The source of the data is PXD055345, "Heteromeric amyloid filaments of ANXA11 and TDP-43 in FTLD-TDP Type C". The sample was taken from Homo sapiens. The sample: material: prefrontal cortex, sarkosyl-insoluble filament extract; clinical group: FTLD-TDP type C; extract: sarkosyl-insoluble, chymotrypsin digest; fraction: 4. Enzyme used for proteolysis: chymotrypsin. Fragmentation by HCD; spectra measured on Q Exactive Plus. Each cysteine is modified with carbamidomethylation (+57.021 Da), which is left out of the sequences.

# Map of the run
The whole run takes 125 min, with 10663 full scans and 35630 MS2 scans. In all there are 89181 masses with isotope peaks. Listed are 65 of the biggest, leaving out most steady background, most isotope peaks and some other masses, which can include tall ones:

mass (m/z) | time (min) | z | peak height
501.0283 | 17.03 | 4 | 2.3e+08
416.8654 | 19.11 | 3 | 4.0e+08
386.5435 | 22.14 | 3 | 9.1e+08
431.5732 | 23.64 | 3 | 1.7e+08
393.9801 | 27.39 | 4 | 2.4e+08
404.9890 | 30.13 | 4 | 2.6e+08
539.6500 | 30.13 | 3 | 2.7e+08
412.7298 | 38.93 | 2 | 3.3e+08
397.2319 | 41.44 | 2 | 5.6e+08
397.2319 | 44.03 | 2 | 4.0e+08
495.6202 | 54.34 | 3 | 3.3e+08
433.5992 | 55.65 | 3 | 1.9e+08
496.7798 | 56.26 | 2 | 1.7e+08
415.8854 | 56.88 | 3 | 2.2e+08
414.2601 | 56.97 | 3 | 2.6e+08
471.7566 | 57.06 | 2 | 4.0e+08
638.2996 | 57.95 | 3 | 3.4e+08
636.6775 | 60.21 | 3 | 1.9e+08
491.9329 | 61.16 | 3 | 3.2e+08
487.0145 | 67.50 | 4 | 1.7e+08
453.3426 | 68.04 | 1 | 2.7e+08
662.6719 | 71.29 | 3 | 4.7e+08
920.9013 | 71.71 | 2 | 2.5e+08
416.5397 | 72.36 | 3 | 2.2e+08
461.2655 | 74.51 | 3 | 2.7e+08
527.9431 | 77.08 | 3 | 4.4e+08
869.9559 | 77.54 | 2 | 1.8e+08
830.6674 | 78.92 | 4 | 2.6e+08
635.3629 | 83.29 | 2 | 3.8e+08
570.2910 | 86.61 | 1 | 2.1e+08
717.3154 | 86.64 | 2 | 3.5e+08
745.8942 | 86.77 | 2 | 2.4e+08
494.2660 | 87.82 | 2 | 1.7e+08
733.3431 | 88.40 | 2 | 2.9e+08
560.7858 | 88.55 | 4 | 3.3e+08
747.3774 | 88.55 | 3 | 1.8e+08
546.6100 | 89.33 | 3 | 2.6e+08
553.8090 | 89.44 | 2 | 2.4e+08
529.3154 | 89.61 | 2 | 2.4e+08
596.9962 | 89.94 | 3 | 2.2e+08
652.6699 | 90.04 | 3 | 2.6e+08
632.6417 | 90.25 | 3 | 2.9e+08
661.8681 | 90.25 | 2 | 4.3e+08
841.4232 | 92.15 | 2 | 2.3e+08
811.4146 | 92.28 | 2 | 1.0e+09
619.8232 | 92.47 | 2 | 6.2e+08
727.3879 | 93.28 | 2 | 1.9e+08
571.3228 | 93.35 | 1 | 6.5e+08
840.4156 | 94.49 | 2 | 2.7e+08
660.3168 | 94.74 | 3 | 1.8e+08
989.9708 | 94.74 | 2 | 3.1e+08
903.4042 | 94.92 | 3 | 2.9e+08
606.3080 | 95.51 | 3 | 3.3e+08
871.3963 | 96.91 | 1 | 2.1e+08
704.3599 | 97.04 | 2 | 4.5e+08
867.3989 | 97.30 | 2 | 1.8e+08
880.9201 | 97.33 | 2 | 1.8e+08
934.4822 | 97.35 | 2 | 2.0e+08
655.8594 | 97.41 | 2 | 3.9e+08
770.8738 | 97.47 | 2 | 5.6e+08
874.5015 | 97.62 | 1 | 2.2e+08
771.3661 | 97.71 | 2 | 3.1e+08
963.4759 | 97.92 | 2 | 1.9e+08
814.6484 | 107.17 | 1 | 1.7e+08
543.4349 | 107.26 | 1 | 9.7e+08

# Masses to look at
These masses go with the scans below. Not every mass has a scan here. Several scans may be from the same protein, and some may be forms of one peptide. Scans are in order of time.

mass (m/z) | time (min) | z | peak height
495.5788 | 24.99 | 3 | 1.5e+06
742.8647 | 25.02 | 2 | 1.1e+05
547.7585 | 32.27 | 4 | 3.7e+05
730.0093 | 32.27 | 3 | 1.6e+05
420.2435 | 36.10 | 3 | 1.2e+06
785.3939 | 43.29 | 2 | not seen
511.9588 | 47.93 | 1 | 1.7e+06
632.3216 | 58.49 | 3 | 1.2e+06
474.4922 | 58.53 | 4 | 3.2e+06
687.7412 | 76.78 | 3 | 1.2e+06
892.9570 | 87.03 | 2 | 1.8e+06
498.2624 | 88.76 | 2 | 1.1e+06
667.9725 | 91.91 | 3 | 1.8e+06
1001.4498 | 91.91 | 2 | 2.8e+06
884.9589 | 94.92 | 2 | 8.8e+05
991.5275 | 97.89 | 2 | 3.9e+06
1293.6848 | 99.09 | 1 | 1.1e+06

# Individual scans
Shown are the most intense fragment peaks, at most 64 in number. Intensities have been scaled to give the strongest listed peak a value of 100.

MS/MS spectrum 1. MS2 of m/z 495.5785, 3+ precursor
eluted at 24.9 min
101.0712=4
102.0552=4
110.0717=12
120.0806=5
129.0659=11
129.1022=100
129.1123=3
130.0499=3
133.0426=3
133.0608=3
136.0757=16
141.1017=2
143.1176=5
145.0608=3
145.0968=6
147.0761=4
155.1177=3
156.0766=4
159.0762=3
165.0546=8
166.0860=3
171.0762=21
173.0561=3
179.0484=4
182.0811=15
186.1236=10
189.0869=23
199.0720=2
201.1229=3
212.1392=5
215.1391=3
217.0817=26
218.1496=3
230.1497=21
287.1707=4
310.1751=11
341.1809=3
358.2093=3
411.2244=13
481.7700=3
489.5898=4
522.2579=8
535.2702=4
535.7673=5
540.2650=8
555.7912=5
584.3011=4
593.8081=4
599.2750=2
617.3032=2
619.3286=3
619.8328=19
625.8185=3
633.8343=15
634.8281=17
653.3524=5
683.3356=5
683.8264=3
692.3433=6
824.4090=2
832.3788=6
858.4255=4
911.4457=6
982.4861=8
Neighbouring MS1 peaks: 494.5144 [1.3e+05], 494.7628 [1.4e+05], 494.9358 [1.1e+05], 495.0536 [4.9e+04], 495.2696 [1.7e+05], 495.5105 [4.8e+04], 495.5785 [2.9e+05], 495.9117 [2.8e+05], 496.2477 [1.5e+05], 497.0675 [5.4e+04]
Peptide call: TDTGKASGNLETKY
Reliability: 0.99
Source protein: Non-selective voltage-gated ion channel VDAC3 (VDAC3, Q9Y277)
Assigned peaks:
- 102.0552: imm E
- 136.0757: imm Y
- 147.0761: y2-NH3++
- 182.0811: y1
- 189.0869: a2
- 199.0720: b2-H2O
- 217.0817: b2
- 287.1707: internal TGK
- 310.1751: y2
- 358.2093: internal TGKA
- 411.2244: y3
- 522.2579: y4-H2O
- 540.2650: y4
- 555.7912: y10++
- 584.3011: y11++
- 625.8185: y12-H2O++
- 634.8281: y12++
- 653.3524: y5
- 683.3356: y13-H2O++
- 683.8264: y13-NH3++
- 692.3433: y13++
- 824.4090: y7
- 832.3788: b9
- 911.4457: y8
- 982.4861: y9

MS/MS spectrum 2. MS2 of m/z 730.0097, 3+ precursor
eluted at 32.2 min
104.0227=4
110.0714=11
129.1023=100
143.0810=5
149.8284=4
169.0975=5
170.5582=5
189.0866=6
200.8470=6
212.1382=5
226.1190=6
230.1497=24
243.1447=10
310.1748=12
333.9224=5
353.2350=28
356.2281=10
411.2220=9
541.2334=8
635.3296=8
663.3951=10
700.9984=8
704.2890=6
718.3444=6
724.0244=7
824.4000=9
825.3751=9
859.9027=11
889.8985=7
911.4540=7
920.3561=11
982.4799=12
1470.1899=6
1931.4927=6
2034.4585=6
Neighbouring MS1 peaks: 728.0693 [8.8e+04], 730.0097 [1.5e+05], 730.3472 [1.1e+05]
Compared with scan 1, this peptide measures about 703.29 Da heavier. Shared peaks include that scan's y2, y3, y7, y8 and y9. Moved by the same mass: scan 1's b2 to 920.3561 (b9 here).
Peptide call: STSGHAYTDTGKASGNLETKY
Reliability: 0.99
Source protein: Non-selective voltage-gated ion channel VDAC3 (VDAC3, Q9Y277)
Assigned peaks:
- 110.0714: imm H
- 189.0866: b2
- 310.1748: y2
- 411.2220: y3
- 541.2334: b6
- 635.3296: y5-H2O
- 700.9984: y20+++
- 704.2890: b7
- 824.4000: y7
- 859.9027: y16++
- 911.4540: y8
- 920.3561: b9
- 982.4799: y9

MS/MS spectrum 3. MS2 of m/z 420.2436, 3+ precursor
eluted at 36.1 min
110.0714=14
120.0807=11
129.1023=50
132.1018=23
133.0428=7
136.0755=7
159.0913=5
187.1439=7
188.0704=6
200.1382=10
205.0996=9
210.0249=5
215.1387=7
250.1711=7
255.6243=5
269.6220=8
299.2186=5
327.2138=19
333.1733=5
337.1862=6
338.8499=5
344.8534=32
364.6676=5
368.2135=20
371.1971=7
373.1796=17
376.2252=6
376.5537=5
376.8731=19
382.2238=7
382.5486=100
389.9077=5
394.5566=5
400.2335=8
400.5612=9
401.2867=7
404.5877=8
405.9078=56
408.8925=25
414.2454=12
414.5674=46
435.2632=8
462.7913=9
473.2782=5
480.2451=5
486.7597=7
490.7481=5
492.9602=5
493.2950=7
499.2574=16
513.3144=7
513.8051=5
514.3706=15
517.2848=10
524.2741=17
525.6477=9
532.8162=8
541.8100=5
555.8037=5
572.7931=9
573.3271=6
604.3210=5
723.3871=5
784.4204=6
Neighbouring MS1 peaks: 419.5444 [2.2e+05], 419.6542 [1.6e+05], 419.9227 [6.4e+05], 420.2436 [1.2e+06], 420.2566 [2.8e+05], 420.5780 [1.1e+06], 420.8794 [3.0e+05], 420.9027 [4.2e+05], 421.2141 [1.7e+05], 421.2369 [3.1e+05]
Peptide call: none found

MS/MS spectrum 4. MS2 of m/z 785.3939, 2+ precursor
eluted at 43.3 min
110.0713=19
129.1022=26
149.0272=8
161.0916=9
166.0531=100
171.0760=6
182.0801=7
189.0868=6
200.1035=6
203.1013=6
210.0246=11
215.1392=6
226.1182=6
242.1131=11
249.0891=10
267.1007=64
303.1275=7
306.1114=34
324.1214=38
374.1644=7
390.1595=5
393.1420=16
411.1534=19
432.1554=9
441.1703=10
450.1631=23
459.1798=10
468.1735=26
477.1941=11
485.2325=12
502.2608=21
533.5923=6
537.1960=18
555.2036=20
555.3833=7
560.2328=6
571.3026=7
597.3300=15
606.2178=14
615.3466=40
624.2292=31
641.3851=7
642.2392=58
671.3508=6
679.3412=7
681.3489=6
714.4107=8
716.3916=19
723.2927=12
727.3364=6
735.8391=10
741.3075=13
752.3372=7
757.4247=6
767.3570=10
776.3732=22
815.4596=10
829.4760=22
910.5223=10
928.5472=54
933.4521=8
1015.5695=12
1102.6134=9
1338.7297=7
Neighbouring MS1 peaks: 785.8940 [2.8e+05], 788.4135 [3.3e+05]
Peptide call: TSANKITLVSSGSGTM(ox)
Reliability: 0.99
Source protein: Flotillin-1 (FLOT1, O75955)
Assigned peaks:
- 161.0916: a2
- 166.0531: y1
- 171.0760: b2-H2O
- 189.0868: b2
- 203.1013: y2-CH4SO
- 215.1392: internal IT
- 242.1131: b3-H2O
- 249.0891: y2-H2O
- 267.1007: y2
- 303.1275: internal GSGT
- 306.1114: y3-H2O
- 324.1214: y3
- 374.1644: b4
- 393.1420: y4-H2O
- 411.1534: y4
- 450.1631: y5-H2O
- 468.1735: y5
- 485.2325: b5-NH3
- 502.2608: b5
- 537.1960: y6-H2O
- 555.2036: y6
- 597.3300: b6-H2O
- 615.3466: b6
- 624.2292: y7-H2O
- 642.2392: y7
- 716.3916: b7
- 723.2927: y8-H2O
- 741.3075: y8
- 829.4760: b8
- 928.5472: b9
- 1015.5695: b10
- 1102.6134: b11

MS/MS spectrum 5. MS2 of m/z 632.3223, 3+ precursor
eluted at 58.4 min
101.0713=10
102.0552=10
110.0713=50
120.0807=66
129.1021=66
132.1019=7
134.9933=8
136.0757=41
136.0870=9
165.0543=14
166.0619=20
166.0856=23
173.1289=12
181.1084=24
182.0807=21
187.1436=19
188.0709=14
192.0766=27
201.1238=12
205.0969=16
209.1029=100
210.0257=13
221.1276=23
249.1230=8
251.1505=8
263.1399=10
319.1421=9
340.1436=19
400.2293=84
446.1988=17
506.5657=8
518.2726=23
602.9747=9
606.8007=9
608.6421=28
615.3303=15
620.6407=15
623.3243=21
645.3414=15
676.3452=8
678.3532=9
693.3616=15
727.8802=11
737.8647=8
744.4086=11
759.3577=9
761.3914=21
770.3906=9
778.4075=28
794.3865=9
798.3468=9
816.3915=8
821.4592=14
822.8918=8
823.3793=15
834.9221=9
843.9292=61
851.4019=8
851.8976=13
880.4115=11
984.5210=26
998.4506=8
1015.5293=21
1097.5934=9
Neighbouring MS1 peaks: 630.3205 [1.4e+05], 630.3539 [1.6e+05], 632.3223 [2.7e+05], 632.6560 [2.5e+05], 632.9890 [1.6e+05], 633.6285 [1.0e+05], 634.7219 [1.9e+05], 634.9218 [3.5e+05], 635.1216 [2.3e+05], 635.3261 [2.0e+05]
Peptide call: AHMTVEEIYKDRQKF
Reliability: 0.99
Source protein: Flotillin-1 (FLOT1, O75955)
Assigned peaks:
- 101.0713: imm Q
- 102.0552: imm E
- 110.0713: imm H
- 120.0807: imm F
- 136.0757: imm Y
- 166.0856: y1
- 173.1289: internal TV-CO
- 181.1084: a2
- 201.1238: internal TV
- 209.1029: b2
- 340.1436: b3
- 400.2293: internal KDR
- 608.6421: y14+++
- 676.3452: y5-NH3
- 678.3532: y10++
- 693.3616: y5
- 727.8802: y11++
- 778.4075: y12++
- 798.3468: b7
- 821.4592: y6
- 834.9221: y13-H2O++
- 843.9292: y13++
- 984.5210: y7
- 1097.5934: y8

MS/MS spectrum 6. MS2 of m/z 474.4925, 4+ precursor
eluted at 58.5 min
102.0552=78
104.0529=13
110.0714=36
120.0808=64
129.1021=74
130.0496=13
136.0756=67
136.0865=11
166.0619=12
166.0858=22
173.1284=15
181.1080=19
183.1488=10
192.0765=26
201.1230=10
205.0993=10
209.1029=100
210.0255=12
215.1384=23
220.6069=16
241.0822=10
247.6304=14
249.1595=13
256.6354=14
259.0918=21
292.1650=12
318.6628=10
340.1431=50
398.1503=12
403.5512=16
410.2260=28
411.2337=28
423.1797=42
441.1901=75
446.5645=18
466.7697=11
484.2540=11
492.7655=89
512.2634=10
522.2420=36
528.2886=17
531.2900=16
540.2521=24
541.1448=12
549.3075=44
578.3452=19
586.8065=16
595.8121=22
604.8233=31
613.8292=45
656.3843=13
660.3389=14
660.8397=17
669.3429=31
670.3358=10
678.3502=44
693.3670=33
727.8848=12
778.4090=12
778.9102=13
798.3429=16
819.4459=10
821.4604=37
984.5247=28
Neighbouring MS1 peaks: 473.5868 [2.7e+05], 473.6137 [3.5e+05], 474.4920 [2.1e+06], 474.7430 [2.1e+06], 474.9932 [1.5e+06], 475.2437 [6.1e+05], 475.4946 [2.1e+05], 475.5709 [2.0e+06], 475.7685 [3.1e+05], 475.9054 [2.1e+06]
The same neutral mass as scan 5, in a different charge state and at about the same time. Recurring here: scan 5's b7, y1, y5, y6, y7, y10++, y11++ and y12++.
Peptide call: AHMTVEEIYKDRQKF
Reliability: 0.99
Source protein: Flotillin-1 (FLOT1, O75955)
Assigned peaks:
- 102.0552: imm E
- 104.0529: imm M
- 110.0714: imm H
- 120.0808: imm F
- 136.0756: imm Y
- 166.0858: y1
- 173.1284: internal TV-CO
- 181.1080: a2
- 201.1230: internal TV
- 209.1029: b2
- 241.0822: internal EE-H2O
- 259.0918: internal EE
- 292.1650: internal YK
- 340.1431: b3
- 411.2337: y6++
- 423.1797: b4-H2O
- 441.1901: b4
- 484.2540: y7-NH3++
- 492.7655: y7++
- 528.2886: internal KDRQ
- 549.3075: y8++
- 578.3452: y4
- 604.8233: y9-H2O++
- 613.8292: y9++
- 669.3429: y10-H2O++
- 678.3502: y10++
- 693.3670: y5
- 727.8848: y11++
- 778.4090: y12++
- 778.9102: y12++ M+1
- 798.3429: b7
- 821.4604: y6
- 984.5247: y7

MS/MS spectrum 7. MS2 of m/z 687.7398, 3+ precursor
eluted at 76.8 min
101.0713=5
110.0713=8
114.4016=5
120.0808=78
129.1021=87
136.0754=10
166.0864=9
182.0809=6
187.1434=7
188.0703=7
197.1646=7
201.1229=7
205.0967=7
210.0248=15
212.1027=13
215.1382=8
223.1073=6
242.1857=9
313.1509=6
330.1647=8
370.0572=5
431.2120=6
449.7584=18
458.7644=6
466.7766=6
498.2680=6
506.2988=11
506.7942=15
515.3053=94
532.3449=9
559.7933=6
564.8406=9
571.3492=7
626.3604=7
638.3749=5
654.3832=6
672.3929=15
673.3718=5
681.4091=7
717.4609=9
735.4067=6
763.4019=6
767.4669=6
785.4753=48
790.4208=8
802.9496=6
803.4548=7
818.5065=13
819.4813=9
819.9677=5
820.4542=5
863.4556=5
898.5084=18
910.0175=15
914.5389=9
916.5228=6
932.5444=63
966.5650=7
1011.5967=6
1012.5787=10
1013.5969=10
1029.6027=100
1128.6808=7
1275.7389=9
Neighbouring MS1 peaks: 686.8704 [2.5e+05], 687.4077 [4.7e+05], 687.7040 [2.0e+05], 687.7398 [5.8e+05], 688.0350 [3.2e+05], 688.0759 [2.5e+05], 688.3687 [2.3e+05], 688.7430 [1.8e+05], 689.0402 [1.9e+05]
Peptide call: KLTLDTIFVPNTGKKSGKL as its M+1 isotope
Reliability: 0.99
Source protein: Non-selective voltage-gated ion channel VDAC3 (VDAC3, Q9Y277)
Assigned peaks:
- 120.0808: imm F
- 187.1434: internal LT-CO
- 212.1027: internal PN
- 215.1382: internal LT
- 242.1857: b2
- 313.1509: internal PNT
- 330.1647: internal TLD
- 431.2120: internal TLDT
- 466.7766: b8++
- 498.2680: internal PNTGK
- 506.2988: y10-H2O++
- 506.7942: y10-NH3++
- 515.3053: y10++
- 532.3449: y5
- 564.8406: b10++
- 571.3492: b5
- 626.3604: internal PNTGKK
- 638.3749: y12++
- 654.3832: b6-H2O
- 672.3929: b6
- 681.4091: p-H2O+++
- 717.4609: y7
- 767.4669: b7-H2O
- 785.4753: b7
- 802.9496: y15++
- 803.4548: y15++ M+1
- 818.5065: y8
- 910.0175: y17++
- 914.5389: b8-H2O
- 932.5444: b8
- 966.5650: y18++
- 1011.5967: y10-H2O
- 1012.5787: y10-NH3
- 1013.5969: b9-H2O
- 1029.6027: y10
- 1275.7389: y12

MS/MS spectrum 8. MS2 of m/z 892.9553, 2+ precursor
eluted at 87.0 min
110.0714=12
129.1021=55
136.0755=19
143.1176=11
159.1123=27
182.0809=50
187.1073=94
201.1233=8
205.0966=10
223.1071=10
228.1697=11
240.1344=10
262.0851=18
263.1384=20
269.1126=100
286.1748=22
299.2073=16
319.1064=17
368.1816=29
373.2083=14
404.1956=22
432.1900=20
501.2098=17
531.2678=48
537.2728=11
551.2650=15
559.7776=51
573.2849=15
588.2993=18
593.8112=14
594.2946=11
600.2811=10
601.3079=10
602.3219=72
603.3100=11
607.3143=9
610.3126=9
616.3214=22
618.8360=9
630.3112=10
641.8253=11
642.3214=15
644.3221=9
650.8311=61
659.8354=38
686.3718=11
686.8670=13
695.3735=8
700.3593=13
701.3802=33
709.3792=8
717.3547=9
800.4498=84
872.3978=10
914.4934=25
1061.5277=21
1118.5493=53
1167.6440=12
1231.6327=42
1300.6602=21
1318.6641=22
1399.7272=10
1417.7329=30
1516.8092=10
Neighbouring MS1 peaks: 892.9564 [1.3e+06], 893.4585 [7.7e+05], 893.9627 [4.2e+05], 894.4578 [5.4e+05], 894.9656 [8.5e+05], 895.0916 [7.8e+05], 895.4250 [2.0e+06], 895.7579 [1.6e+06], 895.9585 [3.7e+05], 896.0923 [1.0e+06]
Peptide call: KVASSDLVNM(ox)GISVVSY
Reliability: 0.99
Source protein: Flotillin-1 (FLOT1, O75955)
Assigned peaks:
- 136.0755: imm Y
- 159.1123: internal SV-CO
- 182.0809: y1
- 187.1073: internal SV
- 201.1233: internal IS
- 228.1697: b2
- 262.0851: internal NM(ox)
- 269.1126: y2
- 286.1748: internal SVV
- 299.2073: b3
- 319.1064: internal NM(ox)G
- 368.1816: y3
- 373.2083: internal SVVS
- 432.1900: internal NM(ox)GI
- 531.2678: b10++
- 551.2650: b11-NH3++
- 559.7776: b11++
- 588.2993: b6
- 607.3143: b12-H2O++
- 616.3214: b12++
- 650.8311: b13-H2O++
- 659.8354: b13++
- 700.3593: b14-H2O++
- 701.3802: b7
- 800.4498: b8
- 914.4934: b9
- 1061.5277: b10
- 1118.5493: b11
- 1231.6327: b12
- 1300.6602: b13-H2O
- 1318.6641: b13
- 1399.7272: b14-H2O
- 1417.7329: b14
- 1516.8092: b15

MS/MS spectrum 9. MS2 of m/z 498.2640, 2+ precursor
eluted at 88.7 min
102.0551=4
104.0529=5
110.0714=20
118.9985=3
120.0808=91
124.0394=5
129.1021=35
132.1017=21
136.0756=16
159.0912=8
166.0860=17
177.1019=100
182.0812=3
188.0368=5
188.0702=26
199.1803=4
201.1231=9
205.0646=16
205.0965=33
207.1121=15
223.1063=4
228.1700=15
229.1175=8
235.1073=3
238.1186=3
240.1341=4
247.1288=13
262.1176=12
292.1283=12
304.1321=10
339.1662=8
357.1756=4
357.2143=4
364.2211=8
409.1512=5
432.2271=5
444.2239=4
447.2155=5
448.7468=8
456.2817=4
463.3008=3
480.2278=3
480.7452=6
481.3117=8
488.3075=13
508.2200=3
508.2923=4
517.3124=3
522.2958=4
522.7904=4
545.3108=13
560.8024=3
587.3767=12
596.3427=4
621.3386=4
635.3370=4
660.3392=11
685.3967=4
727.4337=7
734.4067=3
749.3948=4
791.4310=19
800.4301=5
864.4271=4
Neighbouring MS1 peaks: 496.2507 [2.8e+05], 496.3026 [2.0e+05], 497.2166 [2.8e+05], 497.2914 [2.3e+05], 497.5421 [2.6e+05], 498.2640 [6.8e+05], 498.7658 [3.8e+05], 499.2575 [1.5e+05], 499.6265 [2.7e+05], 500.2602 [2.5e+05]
Peptide call: GFGM(ox)VKIDL
Reliability: 0.99
Source protein: Non-selective voltage-gated ion channel VDAC3 (VDAC3, Q9Y277)
Assigned peaks:
- 104.0529: imm M
- 120.0808: imm F
- 132.1017: y1
- 177.1019: a2
- 205.0646: internal GM(ox)
- 205.0965: b2
- 228.1700: internal VK
- 229.1175: y2-H2O
- 247.1288: y2
- 262.1176: b3
- 304.1321: internal GM(ox)V
- 357.2143: internal KID
- 409.1512: b4
- 432.2271: internal GM(ox)VK
- 444.2239: b5-CH4SO
- 456.2817: internal VKID
- 480.2278: a5
- 488.3075: y4
- 508.2200: b5
- 587.3767: y5
- 685.3967: b7-CH4SO
- 727.4337: y7-CH4SO
- 734.4067: y6
- 749.3948: b7
- 791.4310: y7
- 800.4301: b8-CH4SO
- 864.4271: b8

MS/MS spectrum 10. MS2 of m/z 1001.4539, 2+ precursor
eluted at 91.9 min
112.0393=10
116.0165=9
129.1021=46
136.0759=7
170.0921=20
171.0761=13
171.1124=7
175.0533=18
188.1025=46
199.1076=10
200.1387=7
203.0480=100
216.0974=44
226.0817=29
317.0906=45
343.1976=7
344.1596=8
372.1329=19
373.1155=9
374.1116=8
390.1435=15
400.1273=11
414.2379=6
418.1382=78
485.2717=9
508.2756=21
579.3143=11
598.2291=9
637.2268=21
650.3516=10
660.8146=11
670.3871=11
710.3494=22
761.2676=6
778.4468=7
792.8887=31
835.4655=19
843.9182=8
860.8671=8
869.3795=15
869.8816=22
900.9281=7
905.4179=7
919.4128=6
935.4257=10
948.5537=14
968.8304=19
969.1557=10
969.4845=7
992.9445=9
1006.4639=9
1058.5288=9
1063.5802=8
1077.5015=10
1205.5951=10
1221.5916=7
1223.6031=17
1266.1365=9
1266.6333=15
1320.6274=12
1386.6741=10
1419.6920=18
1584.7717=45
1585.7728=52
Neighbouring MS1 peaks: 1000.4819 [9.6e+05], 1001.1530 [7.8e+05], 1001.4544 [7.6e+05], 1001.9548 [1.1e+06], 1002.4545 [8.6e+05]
Peptide call: (ac)-CNTPTYCDLGKAAKDVF
Reliability: 0.99
Source protein: Non-selective voltage-gated ion channel VDAC3 (VDAC3, Q9Y277)
Assigned peaks:
- 136.0759: imm Y
- 171.1124: internal LG
- 175.0533: a1
- 188.1025: internal NT-CO
- 199.1076: internal TP
- 200.1387: internal KA
- 203.0480: b1
- 216.0974: internal NT
- 317.0906: b2
- 343.1976: internal KDV
- 390.1435: a3
- 400.1273: b3-H2O
- 418.1382: b3
- 508.2756: y4
- 579.3143: y5
- 598.2291: b5-H2O
- 637.2268: internal PTYCD
- 650.3516: y6
- 778.4468: y7
- 792.8887: y14++
- 835.4655: y8
- 860.8671: b15-NH3++
- 869.3795: b15++
- 869.8816: b15++ M+1
- 948.5537: y9
- 992.9445: p-NH3++
- 1063.5802: y10
- 1205.5951: y11-H2O
- 1223.6031: y11
- 1386.6741: y12
- 1584.7717: y14
- 1585.7728: y14 M+1

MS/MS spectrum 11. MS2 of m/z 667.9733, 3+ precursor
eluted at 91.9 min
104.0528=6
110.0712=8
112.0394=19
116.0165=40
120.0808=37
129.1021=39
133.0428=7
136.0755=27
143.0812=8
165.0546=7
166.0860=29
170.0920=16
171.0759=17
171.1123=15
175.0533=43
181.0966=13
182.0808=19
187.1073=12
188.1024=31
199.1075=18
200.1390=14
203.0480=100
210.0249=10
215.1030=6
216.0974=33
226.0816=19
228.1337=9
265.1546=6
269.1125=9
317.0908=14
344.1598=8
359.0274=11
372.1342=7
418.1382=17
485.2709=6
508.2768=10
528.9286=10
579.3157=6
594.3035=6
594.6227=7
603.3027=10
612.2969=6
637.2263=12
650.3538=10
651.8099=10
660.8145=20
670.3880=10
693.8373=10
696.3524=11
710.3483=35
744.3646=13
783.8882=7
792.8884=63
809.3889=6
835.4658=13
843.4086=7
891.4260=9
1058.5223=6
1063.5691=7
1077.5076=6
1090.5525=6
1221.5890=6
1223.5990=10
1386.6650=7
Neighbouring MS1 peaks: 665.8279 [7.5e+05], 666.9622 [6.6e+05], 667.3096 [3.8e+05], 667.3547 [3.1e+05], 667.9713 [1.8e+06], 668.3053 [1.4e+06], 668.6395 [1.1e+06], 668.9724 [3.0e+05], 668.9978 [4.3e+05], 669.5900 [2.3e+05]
The same neutral mass as scan 10, in a different charge state and at about the same time. Recurring here: scan 10's y4, y5, y6, y8, y10, y11, y12 and y14++.
Peptide call: (ac)-CNTPTYCDLGKAAKDVF
Reliability: 0.99
Source protein: Non-selective voltage-gated ion channel VDAC3 (VDAC3, Q9Y277)
Assigned peaks:
- 120.0808: imm F
- 133.0428: imm C(cam)
- 136.0755: imm Y
- 143.0812: internal AA
- 166.0860: y1
- 171.1123: internal LG
- 175.0533: a1
- 181.0966: internal TP-H2O
- 187.1073: internal DV-CO
- 188.1024: internal NT-CO
- 199.1075: internal TP
- 200.1390: internal KA
- 203.0480: b1
- 215.1030: internal DV
- 216.0974: internal NT
- 265.1546: y2
- 317.0908: b2
- 418.1382: b3
- 508.2768: y4
- 528.9286: y14+++
- 579.3157: y5
- 603.3027: y11-H2O++
- 612.2969: y11++
- 637.2263: internal PTYCD
- 650.3538: y6
- 693.8373: y12++
- 744.3646: y13++
- 783.8882: y14-H2O++
- 792.8884: y14++
- 835.4658: y8
- 843.4086: y15++
- 891.4260: y16-H2O++
- 1063.5691: y10
- 1223.5990: y11
- 1386.6650: y12

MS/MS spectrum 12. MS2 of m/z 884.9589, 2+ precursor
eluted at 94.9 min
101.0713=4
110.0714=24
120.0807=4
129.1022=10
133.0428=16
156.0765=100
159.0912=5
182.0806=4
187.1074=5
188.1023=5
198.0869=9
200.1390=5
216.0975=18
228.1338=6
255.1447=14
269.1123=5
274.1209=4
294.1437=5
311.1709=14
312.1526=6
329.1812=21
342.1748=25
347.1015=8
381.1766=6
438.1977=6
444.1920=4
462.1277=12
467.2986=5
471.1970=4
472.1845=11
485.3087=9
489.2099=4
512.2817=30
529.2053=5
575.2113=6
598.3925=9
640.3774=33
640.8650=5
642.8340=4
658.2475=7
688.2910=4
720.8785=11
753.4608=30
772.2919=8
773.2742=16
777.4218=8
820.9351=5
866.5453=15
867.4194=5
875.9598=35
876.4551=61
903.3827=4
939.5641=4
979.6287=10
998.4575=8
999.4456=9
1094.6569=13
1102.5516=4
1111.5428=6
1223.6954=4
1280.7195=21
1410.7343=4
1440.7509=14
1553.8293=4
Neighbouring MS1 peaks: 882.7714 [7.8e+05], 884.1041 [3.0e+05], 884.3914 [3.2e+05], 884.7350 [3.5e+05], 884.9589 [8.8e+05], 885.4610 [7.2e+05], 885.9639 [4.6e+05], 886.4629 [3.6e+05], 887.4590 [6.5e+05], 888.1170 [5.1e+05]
Peptide call: QSLCGEDLIIKGISVH
Reliability: 0.90
Assigned peaks:
- 101.0713: a1
- 110.0714: imm H
- 133.0428: imm C(cam)
- 156.0765: y1
- 187.1074: internal SV
- 188.1023: a2
- 198.0869: b2-H2O
- 216.0975: b2
- 255.1447: y2
- 274.1209: internal LC
- 311.1709: b3-H2O
- 312.1526: b3-NH3
- 329.1812: b3
- 342.1748: y3
- 347.1015: internal CGE
- 462.1277: internal CGED
- 471.1970: b4-H2O
- 472.1845: b4-NH3
- 489.2099: b4
- 512.2817: y5
- 529.2053: b5-NH3
- 640.3774: y6
- 640.8650: y12++
- 658.2475: b6-NH3
- 720.8785: y13++
- 753.4608: y7
- 772.2919: b7-H2O
- 773.2742: b7-NH3
- 777.4218: y14++
- 820.9351: y15++
- 866.5453: y8
- 875.9598: p-H2O++
- 876.4551: p-NH3++
- 903.3827: b8
- 979.6287: y9
- 998.4575: b9-H2O
- 999.4456: b9-NH3
- 1094.6569: y10
- 1111.5428: b10-H2O
- 1223.6954: y11
- 1280.7195: y12
- 1410.7343: b13-NH3
- 1440.7509: y13
- 1553.8293: y14

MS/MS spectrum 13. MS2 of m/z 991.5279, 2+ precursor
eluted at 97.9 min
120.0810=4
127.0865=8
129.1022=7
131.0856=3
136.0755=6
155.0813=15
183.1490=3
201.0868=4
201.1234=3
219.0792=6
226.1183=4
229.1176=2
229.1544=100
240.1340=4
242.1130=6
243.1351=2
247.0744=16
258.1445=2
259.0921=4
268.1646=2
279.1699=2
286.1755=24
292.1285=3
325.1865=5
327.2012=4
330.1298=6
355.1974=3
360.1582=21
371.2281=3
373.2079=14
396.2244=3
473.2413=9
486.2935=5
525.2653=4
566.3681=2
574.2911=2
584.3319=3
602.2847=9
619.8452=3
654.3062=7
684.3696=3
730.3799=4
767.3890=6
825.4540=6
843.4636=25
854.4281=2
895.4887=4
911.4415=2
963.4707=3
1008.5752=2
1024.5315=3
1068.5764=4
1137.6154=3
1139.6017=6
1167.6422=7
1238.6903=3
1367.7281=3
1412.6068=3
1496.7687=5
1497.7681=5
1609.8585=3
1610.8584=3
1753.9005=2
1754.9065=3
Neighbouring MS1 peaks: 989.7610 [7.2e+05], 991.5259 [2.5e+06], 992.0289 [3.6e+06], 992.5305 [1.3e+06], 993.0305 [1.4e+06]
Peptide call: DMLLEKLPQVAEEISGPL
Reliability: 0.99
Source protein: Flotillin-1 (FLOT1, O75955)
Assigned peaks:
- 127.0865: internal GP-CO
- 155.0813: internal GP
- 201.0868: internal AE
- 201.1234: internal IS
- 219.0792: a2
- 226.1183: internal PQ
- 229.1544: y2
- 240.1340: internal EK-H2O
- 242.1130: internal SGP
- 243.1351: internal LE
- 247.0744: b2
- 258.1445: internal EK
- 259.0921: internal EE
- 268.1646: y3-H2O
- 286.1755: y3
- 325.1865: internal PQV
- 330.1298: internal AEE
- 355.1974: y4-H2O
- 360.1582: b3
- 371.2281: internal LEK
- 373.2079: y4
- 396.2244: internal PQVA
- 473.2413: b4
- 486.2935: y5
- 525.2653: internal PQVAE
- 574.2911: a5
- 584.3319: b10++
- 602.2847: b5
- 619.8452: b11++
- 654.3062: internal PQVAEE
- 684.3696: b12++
- 730.3799: b6
- 825.4540: b7-H2O
- 843.4636: b7
- 1024.5315: y10-H2O
- 1068.5764: b9
- 1139.6017: y11
- 1167.6422: b10
- 1238.6903: b11
- 1367.7281: b12
- 1496.7687: b13
- 1497.7681: b13 M+1
- 1609.8585: b14
- 1610.8584: b14 M+1
- 1753.9005: b16
- 1754.9065: b16 M+1

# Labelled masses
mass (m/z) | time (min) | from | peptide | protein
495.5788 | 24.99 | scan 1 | TDTGKASGNLETKY | VDAC3
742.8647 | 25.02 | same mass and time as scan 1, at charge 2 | TDTGKASGNLETKY | VDAC3
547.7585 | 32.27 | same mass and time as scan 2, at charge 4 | STSGHAYTDTGKASGNLETKY | VDAC3
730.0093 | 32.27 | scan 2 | STSGHAYTDTGKASGNLETKY | VDAC3
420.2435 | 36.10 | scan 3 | unknown | -
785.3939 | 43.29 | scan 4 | TSANKITLVSSGSGTM(ox) | FLOT1
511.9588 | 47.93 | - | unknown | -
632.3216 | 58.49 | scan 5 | AHMTVEEIYKDRQKF | FLOT1
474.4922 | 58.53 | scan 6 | AHMTVEEIYKDRQKF | FLOT1
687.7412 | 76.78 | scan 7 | KLTLDTIFVPNTGKKSGKL as its M+1 isotope | VDAC3
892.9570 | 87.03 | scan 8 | KVASSDLVNM(ox)GISVVSY | FLOT1
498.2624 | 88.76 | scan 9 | GFGM(ox)VKIDL | VDAC3
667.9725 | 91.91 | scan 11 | (ac)-CNTPTYCDLGKAAKDVF | VDAC3
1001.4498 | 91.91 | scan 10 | (ac)-CNTPTYCDLGKAAKDVF | VDAC3
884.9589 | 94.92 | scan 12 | QSLCGEDLIIKGISVH | -
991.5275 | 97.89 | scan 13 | DMLLEKLPQVAEEISGPL | FLOT1
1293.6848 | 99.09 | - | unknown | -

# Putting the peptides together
- Scans 1, 2, 7, 9, 10 and 11: 5 peptides of Non-selective voltage-gated ion channel VDAC3 (VDAC3, Q9Y277). These scans cover residues 2-18, 23-31, 42-62 and 96-114 of its 283 residues.
- Scans 4, 5, 6, 8 and 13: 4 peptides of Flotillin-1 (FLOT1, O75955). These scans cover residues 113-127, 133-149 and 355-388 of its 427 residues.